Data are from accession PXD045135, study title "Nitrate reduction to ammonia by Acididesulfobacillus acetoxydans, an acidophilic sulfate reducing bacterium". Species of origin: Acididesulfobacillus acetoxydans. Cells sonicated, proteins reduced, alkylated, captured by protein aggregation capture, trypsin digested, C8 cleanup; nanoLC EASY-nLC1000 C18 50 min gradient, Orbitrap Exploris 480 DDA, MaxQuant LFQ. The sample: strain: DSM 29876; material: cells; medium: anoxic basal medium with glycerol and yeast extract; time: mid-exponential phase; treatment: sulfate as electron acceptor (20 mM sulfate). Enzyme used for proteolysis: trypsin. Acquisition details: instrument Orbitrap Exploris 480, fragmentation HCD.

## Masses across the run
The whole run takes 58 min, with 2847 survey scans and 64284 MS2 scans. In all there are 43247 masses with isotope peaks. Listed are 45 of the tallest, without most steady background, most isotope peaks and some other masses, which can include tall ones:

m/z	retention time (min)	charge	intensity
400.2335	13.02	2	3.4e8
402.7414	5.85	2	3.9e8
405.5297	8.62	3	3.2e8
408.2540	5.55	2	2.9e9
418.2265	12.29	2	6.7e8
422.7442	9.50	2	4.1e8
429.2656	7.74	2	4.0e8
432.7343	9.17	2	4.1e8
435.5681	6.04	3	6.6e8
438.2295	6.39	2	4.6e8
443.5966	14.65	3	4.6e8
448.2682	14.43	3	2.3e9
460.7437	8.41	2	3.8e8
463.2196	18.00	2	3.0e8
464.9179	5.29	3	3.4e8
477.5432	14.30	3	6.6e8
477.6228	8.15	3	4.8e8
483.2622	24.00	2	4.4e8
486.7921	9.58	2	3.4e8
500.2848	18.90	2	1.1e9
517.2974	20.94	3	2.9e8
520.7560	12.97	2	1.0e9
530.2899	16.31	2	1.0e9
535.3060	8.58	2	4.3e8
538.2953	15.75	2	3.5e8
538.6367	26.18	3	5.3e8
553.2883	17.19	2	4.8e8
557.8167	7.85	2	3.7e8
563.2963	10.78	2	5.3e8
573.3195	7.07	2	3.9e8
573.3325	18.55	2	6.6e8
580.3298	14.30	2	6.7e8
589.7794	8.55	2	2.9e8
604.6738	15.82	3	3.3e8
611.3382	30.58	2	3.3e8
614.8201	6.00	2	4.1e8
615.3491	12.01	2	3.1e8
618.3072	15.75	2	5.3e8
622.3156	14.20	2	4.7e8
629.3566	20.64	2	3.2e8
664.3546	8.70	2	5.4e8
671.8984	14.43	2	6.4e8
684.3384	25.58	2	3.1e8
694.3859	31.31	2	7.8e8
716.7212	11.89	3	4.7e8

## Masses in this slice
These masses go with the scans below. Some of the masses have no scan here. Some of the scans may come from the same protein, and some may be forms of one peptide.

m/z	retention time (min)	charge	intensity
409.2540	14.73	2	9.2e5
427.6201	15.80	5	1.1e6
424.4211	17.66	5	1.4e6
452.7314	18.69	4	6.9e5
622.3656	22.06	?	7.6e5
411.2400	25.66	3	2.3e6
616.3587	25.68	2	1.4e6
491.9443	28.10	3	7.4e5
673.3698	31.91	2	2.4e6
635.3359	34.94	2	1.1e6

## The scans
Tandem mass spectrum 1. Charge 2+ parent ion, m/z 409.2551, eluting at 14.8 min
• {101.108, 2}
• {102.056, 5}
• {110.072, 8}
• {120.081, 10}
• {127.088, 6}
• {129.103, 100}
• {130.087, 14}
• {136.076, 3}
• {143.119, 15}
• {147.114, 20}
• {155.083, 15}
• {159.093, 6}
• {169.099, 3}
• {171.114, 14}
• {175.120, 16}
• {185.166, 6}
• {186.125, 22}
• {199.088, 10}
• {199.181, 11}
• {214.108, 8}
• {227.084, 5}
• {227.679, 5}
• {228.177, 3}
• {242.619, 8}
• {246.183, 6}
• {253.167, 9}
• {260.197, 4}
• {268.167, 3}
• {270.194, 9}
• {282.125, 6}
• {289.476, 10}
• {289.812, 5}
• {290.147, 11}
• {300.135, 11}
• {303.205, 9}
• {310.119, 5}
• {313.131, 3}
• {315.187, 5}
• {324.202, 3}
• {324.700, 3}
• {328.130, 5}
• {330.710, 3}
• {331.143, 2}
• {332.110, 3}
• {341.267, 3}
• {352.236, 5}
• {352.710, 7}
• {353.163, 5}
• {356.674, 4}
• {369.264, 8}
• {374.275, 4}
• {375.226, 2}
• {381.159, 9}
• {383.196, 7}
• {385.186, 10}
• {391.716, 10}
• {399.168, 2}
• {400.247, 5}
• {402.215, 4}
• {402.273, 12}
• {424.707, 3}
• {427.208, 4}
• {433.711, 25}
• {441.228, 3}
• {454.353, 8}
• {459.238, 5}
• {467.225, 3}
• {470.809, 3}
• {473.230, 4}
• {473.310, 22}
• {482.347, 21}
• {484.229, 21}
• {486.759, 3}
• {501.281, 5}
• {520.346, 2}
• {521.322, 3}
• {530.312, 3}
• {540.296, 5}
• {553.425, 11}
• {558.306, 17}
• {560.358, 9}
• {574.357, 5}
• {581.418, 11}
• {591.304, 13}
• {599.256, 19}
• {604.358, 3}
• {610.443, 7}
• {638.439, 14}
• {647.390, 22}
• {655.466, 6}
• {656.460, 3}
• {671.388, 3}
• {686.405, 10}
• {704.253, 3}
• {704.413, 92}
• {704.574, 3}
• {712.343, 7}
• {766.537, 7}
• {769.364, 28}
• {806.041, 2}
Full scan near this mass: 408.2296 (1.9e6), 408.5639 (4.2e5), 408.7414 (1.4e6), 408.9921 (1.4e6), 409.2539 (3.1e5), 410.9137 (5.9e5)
Putative peptide: no peptide assigned
Several fragments fit a peptide of similar m/z: IRVLVGKPGLDGHDR (4+, m/z 408.74): y1+ 175.120, b2+ 270.194, y2+ 290.147, y3+ 427.208, b4+ 482.347, y4+ 484.229, b5+ 581.418, y5+ 599.256, b6+ 638.439, y7+ 769.364

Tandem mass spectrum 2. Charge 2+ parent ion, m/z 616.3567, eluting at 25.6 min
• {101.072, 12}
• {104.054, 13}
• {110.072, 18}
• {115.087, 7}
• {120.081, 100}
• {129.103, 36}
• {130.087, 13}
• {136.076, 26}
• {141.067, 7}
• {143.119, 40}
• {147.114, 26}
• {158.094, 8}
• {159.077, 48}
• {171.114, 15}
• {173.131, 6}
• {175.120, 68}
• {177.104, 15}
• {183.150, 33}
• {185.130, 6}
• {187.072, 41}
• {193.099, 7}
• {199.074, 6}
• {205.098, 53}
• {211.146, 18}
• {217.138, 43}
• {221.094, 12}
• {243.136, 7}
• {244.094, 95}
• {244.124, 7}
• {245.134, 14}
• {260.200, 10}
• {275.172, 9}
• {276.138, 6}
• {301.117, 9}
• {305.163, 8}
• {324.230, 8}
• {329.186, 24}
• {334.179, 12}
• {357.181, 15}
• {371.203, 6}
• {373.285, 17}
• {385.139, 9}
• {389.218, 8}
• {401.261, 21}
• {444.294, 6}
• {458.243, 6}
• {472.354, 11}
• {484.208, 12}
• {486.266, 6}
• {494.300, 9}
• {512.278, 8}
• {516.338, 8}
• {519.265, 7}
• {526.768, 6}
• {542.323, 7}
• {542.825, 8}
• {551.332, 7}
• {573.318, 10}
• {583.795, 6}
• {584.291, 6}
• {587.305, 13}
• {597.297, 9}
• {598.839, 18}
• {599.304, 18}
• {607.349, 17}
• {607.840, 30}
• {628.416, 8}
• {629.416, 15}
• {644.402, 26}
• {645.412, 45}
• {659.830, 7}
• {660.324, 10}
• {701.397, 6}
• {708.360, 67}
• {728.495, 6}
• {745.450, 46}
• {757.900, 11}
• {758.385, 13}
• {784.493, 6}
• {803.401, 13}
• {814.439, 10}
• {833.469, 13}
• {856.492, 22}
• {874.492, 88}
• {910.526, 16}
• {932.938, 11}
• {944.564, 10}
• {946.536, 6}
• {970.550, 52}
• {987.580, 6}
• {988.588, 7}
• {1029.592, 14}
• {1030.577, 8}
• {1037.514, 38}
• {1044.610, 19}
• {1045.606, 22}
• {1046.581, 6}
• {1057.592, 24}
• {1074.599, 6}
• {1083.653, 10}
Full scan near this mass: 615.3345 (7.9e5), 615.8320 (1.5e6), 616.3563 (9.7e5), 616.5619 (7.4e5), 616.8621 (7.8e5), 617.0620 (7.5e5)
Putative peptide: MLGERPLLFR 0.95
Source protein: Hydrolase, NUDIX (DEACI_0684, A0A8S0Y1W9)
Peak labels:
| m/z | ion |
|---|---|
| 120.081 | immonium F |
| 175.120 | y1+ |
| 970.550 | y8-NH3+ |
| 645.412 | y5+ |
| 217.138 | a2+ |
| 607.840 | precursor-NH3++ |
| 1057.592 | b9+ |
| 401.261 | y6++ |
| 607.349 | precursor-H2O++ |
| 910.526 | b8+ |
| 245.134 | b2+ |
| 587.305 | b5+ |
| 104.054 | immonium M |
| 494.300 | y8++ |
| 305.163 | y2-NH3+ |
| 324.230 | int(PLL) |
| 542.825 | y9-NH3++ M+1 |
| 158.094 | y1-NH3+ |
| 988.588 | y8+ M+1 |
| 542.323 | y9-NH3++ |
| 784.493 | y6-NH3+ |
| 987.580 | y8+ |
Another precursor seems to contribute: FGAPLLYDAHNQVPHYQYTTK (4+, m/z 616.56): y1+ 147.114, b2+ 205.098, b3+ 276.138, y4+ 512.278, y6+ 803.401, y8+ 1037.514

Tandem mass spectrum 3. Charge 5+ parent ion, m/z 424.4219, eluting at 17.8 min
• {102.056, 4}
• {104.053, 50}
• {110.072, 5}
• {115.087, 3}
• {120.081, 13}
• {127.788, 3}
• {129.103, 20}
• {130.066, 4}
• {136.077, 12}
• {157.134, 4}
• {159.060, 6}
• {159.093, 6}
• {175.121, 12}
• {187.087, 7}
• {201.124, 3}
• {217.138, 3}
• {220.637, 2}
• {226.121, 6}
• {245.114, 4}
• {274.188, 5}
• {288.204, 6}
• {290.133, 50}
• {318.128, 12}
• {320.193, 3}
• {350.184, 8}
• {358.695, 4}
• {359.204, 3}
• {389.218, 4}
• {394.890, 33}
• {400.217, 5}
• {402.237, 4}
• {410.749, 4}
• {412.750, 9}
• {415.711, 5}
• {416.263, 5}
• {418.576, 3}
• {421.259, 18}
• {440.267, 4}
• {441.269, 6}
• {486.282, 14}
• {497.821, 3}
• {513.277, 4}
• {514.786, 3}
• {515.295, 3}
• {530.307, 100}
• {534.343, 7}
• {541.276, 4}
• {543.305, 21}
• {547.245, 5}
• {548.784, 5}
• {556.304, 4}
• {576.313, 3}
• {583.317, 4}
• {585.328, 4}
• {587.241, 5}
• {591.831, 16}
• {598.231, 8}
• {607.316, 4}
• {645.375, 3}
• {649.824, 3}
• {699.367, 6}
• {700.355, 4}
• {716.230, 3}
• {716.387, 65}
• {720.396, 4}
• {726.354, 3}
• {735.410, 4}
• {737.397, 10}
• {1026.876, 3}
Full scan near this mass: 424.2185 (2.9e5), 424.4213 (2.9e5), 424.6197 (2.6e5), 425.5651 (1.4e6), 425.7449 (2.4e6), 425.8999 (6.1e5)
Putative peptide: AMHEEPQIPNFGKPGRGPR 0.90
Source protein: Methionine aminopeptidase (map, A0A8S0VVW3)
Peak labels:
| m/z | ion |
|---|---|
| 104.053 | immonium M |
| 394.890 | y11+++ |
| 543.305 | y10++ |
| 591.831 | y11++ |
| 486.282 | y9++ |
| 120.081 | immonium F |
| 175.121 | y1+ |
| 412.750 | y8++ |
| 598.231 | b5+ |
| 110.072 | immonium H |
| 583.317 | y11-NH3++ |
| 102.056 | immonium E |
| 320.193 | y6++ |

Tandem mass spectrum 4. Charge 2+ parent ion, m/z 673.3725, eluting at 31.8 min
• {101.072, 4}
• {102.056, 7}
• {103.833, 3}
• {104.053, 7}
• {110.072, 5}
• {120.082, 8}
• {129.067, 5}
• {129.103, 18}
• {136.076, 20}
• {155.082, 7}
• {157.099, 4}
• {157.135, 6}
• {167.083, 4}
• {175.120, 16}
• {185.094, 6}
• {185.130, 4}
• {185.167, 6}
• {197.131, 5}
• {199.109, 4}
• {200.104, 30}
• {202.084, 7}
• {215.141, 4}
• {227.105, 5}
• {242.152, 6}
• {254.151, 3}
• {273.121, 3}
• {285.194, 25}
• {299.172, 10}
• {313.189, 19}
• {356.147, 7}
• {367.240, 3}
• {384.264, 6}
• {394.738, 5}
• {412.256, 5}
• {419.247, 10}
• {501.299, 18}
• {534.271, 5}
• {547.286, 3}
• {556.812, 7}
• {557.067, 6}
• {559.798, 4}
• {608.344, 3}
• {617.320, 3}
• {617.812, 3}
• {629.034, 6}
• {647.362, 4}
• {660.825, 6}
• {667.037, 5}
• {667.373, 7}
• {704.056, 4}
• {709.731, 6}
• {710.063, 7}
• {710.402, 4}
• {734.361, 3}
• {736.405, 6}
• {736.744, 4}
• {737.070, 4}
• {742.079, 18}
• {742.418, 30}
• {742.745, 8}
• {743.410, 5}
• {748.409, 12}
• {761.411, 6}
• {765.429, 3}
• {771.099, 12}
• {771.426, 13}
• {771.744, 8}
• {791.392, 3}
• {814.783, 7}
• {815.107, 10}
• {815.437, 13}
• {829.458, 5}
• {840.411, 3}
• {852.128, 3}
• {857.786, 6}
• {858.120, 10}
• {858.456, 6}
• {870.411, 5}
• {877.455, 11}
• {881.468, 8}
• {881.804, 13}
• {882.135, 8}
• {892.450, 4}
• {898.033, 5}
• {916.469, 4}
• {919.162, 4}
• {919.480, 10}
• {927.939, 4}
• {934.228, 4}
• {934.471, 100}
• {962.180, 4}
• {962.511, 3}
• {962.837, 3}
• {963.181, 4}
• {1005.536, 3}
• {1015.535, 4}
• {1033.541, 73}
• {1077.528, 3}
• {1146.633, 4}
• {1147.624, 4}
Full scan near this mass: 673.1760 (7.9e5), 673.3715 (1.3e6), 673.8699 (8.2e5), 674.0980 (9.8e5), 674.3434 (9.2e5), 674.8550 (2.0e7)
Putative peptide: AGAIVGETLDLMR 0.90
Source protein: Methionine aminopeptidase (map, A0A8S0VVW3)
Peak labels:
| m/z | ion |
|---|---|
| 934.471 | y8+ |
| 1033.541 | y9+ |
| 200.104 | b3+ |
| 285.194 | a4+ |
| 313.189 | b4+ |
| 175.120 | y1+ |
| 748.409 | y6+ |
| 877.455 | y7+ |
| 419.247 | y3+ |
| 102.056 | immonium E |
| 104.053 | immonium M |
| 384.264 | a5+ |
| 242.152 | int(GAI) |
| 129.067 | b2+ |
| 412.256 | b5+ |
| 534.271 | y4+ |
| 1015.535 | y9-H2O+ |
| 647.362 | y5+ |
| 101.072 | a2+ |
| 1146.633 | y10+ |
| 916.469 | y8-H2O+ |

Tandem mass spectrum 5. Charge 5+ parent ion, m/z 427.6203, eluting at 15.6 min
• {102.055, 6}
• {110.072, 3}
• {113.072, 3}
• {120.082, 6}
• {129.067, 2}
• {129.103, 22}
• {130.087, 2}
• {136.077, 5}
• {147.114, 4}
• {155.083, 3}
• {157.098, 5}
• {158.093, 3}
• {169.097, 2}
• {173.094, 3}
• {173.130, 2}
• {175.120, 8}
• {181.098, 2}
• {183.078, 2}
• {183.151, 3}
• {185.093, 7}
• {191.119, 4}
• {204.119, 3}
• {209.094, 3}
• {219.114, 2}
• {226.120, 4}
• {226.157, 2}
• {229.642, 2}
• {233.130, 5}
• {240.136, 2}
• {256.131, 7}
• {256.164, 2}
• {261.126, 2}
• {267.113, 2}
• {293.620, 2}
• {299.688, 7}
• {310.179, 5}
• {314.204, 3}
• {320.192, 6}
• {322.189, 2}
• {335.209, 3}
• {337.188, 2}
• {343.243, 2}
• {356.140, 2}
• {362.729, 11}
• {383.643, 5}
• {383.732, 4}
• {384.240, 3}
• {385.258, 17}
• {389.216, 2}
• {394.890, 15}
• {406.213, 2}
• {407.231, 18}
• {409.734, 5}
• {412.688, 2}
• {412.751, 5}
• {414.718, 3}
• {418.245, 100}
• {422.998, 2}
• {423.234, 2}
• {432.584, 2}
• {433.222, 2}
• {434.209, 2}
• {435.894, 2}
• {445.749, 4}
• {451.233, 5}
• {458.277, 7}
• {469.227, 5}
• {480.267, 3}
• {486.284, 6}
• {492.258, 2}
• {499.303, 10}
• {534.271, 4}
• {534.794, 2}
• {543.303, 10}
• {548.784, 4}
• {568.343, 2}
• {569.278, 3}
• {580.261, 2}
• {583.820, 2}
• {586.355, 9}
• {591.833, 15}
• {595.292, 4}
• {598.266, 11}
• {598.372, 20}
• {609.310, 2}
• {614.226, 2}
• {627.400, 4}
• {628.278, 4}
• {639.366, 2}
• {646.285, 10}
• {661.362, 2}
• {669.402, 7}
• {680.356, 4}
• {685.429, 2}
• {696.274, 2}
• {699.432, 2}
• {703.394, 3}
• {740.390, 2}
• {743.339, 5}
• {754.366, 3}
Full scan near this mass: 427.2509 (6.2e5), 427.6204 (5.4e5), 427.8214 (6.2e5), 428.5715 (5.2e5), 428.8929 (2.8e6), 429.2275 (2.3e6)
Compared with scan 3, this peptide measures about 15.99 Da heavier. Shared peaks include that scan's y1+, y6++, y8++, y9++, y10++, y11++ and y11+++. Moved by the same mass: that scan's b5+ to 614.226.
Putative peptide: AM(ox)HEEPQIPNFGKPGRGPR 0.99
Source protein: Methionine aminopeptidase (map, A0A8S0VVW3)
Peak labels:
| m/z | ion |
|---|---|
| 591.833 | y11++ |
| 394.890 | y11+++ |
| 543.303 | y10++ |
| 175.120 | y1+ |
| 102.055 | immonium E |
| 486.284 | y9++ |
| 320.192 | y6++ |
| 120.082 | immonium F |
| 412.751 | y8++ |
| 534.271 | precursor++++ |
| 155.083 | b2-CH4SO+ |
| 158.093 | y1-NH3+ |
| 110.072 | immonium H |
| 384.240 | y7++ |
| 614.226 | b5+ |
| 356.140 | b3+ |
| 639.366 | y6+ |
| 534.794 | y10-NH3++ |
| 432.584 | y12+++ |
Another precursor seems to contribute: KTVVTGVEM(ox)FR (3+, m/z 428.23): y2+ 322.189, y3+ 469.227, b6+ 586.355, y4+ 598.266, b7+ 685.429

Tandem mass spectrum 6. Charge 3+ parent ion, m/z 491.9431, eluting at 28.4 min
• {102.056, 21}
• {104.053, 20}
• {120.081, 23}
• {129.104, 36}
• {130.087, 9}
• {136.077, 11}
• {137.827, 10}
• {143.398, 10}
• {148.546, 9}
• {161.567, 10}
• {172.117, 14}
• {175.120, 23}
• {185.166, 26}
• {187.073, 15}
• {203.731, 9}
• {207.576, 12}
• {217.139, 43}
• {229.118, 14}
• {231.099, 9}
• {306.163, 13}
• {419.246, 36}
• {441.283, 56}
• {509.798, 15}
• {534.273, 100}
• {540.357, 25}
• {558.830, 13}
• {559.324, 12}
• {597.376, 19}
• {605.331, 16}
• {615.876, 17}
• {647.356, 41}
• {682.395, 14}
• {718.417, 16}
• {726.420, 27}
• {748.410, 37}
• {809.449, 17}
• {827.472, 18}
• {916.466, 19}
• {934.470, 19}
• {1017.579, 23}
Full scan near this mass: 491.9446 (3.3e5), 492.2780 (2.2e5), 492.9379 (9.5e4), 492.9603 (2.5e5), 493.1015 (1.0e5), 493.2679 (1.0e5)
Against scan 4, the neutral mass is about 128.08 Da heavier. Recurring here: scan 4's y1+, y3+, y4+, y5+, y6+ and y8+.
Putative peptide: KAGAIVGETLDLMR 0.99
Source protein: Methionine aminopeptidase (map, A0A8S0VVW3)
Peak labels:
| m/z | ion |
|---|---|
| 534.273 | y4+ |
| 441.283 | b5+ |
| 647.356 | y5+ |
| 748.410 | y6+ |
| 419.246 | y3+ |
| 726.420 | b8+ |
| 540.357 | b6+ |
| 120.081 | b3-H2O++ |
| 175.120 | y1+ |
| 102.056 | immonium E |
| 104.053 | immonium M |
| 597.376 | b7+ |
| 934.470 | y8+ |
| 916.466 | y8-H2O+ |
| 827.472 | b9+ |
| 809.449 | b9-H2O+ |
| 187.073 | int(GE) |
| 229.118 | int(LD) |
| 306.163 | y2+ |
| 231.099 | int(ET) |

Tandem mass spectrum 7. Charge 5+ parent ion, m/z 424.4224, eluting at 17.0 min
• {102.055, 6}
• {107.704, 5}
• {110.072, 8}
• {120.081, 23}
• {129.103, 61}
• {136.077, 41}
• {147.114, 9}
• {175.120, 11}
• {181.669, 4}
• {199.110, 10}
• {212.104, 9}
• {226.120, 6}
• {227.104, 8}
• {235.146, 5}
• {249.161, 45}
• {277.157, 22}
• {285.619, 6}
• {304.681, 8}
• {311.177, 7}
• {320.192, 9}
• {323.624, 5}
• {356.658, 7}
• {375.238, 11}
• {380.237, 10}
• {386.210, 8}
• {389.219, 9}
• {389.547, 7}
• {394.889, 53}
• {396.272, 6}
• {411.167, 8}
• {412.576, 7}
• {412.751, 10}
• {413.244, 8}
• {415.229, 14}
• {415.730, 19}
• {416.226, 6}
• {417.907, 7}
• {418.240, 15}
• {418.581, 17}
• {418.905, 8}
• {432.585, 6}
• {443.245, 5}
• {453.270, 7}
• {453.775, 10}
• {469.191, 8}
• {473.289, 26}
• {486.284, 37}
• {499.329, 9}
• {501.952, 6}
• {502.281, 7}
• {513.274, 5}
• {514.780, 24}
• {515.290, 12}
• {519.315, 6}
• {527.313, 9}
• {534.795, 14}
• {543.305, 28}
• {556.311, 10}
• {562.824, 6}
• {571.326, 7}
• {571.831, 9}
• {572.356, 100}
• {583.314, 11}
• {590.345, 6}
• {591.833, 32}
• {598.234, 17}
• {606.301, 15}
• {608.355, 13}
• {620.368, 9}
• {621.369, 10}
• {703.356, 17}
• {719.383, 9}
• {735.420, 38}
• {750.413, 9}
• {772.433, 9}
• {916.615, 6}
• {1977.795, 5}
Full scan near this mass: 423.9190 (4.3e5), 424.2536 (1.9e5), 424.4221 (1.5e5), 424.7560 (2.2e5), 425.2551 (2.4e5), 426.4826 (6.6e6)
Same precursor as scan 3. The peaks in common include that scan's b5+, y1+, y6++, y8++, y9++, y10++, y11++ and y11+++.
Putative peptide: AMHEEPQIPNFGKPGRGPR 0.99
Source protein: Methionine aminopeptidase (map, A0A8S0VVW3)
Peak labels:
| m/z | ion |
|---|---|
| 394.889 | y11+++ |
| 486.284 | y9++ |
| 591.833 | y11++ |
| 543.305 | y10++ |
| 120.081 | immonium F |
| 598.234 | b5+ |
| 534.795 | y10-NH3++ |
| 175.120 | y1+ |
| 583.314 | y11-NH3++ |
| 412.751 | y8++ |
| 320.192 | y6++ |
| 469.191 | b4+ |
| 110.072 | immonium H |
| 432.585 | y12+++ |
| 102.055 | immonium E |

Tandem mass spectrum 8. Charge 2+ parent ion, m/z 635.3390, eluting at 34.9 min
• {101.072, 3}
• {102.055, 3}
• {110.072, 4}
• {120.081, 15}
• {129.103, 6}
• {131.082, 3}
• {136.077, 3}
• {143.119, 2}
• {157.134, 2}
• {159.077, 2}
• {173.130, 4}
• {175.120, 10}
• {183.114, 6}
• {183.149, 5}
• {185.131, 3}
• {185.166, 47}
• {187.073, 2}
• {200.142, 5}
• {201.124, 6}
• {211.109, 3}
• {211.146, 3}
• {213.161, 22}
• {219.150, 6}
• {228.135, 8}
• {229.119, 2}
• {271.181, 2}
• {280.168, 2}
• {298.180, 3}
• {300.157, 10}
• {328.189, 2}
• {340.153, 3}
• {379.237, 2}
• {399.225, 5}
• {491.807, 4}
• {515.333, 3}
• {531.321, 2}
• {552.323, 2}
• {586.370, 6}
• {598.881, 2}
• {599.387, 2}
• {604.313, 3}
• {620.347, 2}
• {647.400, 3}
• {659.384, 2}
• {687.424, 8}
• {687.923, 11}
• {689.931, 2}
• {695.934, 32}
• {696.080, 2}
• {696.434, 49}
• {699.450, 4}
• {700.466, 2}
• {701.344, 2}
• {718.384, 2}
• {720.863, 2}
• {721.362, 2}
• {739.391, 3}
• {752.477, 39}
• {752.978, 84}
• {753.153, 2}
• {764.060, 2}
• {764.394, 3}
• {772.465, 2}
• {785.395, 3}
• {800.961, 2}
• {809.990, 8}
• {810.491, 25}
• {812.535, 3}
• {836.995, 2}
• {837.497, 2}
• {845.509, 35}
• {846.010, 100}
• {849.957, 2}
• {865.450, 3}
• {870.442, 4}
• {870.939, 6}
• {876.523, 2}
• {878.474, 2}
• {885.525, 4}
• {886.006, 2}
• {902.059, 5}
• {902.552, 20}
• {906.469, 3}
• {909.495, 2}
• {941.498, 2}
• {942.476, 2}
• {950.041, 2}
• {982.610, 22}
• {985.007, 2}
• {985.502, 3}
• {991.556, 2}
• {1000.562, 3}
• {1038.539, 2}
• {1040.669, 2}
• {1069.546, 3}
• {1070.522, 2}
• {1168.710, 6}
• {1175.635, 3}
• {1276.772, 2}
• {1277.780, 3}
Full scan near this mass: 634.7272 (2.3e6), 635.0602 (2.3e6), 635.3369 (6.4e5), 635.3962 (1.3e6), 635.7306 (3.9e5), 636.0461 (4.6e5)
Putative peptide: SLGFFTLEEAR 0.75; or something unlisted 0.25
Source protein: Hydrolase, NUDIX (DEACI_0684, A0A8S0Y1W9), if the peptide is right
Peak labels:
| m/z | ion |
|---|---|
| 120.081 | immonium F |
| 175.120 | y1+ |
| 300.157 | y5-H2O++ |
| 201.124 | b2+ |
| 183.114 | b2-H2O+ |
| 173.130 | a2+ |
| 1069.546 | y9+ |
| 102.055 | immonium E |
| 865.450 | y7+ |
| 718.384 | y6+ |
| 701.344 | y6-NH3+ |

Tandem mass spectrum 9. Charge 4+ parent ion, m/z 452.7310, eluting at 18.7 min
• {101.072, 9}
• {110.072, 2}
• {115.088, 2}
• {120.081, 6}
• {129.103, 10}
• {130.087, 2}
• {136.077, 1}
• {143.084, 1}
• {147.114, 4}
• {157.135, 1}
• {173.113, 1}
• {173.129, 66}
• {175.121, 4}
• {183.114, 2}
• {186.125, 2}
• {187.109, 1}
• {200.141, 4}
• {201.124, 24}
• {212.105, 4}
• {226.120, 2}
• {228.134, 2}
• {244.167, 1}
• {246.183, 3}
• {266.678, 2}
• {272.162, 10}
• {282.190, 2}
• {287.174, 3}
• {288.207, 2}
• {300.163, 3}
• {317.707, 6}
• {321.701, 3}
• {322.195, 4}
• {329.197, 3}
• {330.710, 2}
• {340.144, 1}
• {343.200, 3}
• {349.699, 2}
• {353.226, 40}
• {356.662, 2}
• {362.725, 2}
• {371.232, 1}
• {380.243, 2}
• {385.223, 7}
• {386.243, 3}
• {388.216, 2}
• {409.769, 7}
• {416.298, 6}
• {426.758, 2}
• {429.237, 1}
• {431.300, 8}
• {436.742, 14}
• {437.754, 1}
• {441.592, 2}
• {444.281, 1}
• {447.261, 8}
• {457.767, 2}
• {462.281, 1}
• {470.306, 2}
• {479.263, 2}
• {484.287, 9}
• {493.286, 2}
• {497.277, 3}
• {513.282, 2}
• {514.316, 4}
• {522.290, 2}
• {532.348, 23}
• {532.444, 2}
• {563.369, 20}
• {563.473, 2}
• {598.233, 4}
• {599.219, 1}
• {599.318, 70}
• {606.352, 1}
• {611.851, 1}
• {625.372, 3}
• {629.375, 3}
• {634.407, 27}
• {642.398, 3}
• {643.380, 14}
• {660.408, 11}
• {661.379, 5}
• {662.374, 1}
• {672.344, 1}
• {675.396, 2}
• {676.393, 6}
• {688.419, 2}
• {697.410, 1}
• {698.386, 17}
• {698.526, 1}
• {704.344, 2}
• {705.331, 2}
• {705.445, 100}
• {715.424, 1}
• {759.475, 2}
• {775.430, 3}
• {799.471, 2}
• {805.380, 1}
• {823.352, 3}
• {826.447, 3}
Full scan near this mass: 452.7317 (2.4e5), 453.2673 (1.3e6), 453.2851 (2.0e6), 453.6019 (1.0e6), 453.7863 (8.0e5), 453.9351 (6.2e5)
Relative to scan 3, the neutral mass is about 310.18 Da lighter. Shared peaks include that scan's b5+ and y1+. Shifted by that mass, divided by the ion's charge: that scan's y10++ to 388.216 (y7++ here), y11++ to 436.742 (y8++ here).
Putative peptide: AMHEEPQIPNFGKPGR 0.90
Source protein: Methionine aminopeptidase (map, A0A8S0VVW3)
Peak labels:
| m/z | ion |
|---|---|
| 436.742 | y8++ |
| 101.072 | immonium Q |
| 120.081 | immonium F |
| 661.379 | y6+ |
| 598.233 | b5+ |
| 514.316 | y5+ |
| 175.121 | y1+ |
| 775.430 | y7+ |
| 497.277 | y5-NH3+ |
| 823.352 | b7+ |
| 329.197 | y3+ |
| 493.286 | y9++ |
| 110.072 | immonium H |
| 388.216 | y7++ |
| 340.144 | b3+ |
Another precursor seems to contribute: RIDVDVQTGKVK (3+, m/z 453.27): y1+ 147.114, y2+ 246.183, b3+ 385.223, y4+ 431.300, y5+ 532.348, b5+ 599.318, y6+ 660.408, b6+ 698.386, y7+ 759.475, b7+ 826.447

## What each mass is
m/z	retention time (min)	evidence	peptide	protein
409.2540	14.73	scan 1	unassigned	-
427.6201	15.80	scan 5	AM(ox)HEEPQIPNFGKPGRGPR	map
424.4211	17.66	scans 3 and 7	AMHEEPQIPNFGKPGRGPR	map
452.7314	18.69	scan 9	AMHEEPQIPNFGKPGR	map
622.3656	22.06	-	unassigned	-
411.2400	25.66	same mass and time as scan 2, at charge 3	MLGERPLLFR	Hydrolase, NUDIX (A0A8S0Y1W9)
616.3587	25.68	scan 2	MLGERPLLFR	Hydrolase, NUDIX (A0A8S0Y1W9)
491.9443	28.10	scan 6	KAGAIVGETLDLMR	map
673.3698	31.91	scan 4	AGAIVGETLDLMR	map
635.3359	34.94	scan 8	SLGFFTLEEAR (uncertain)	Hydrolase, NUDIX (A0A8S0Y1W9), if the peptide is right

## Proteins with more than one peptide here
- Scans 3, 4, 5, 6, 7 and 9: 4 peptides of Methionine aminopeptidase (map, A0A8S0VVW3). These scans cover residues 15-28 and 173-191 of its 248 residues.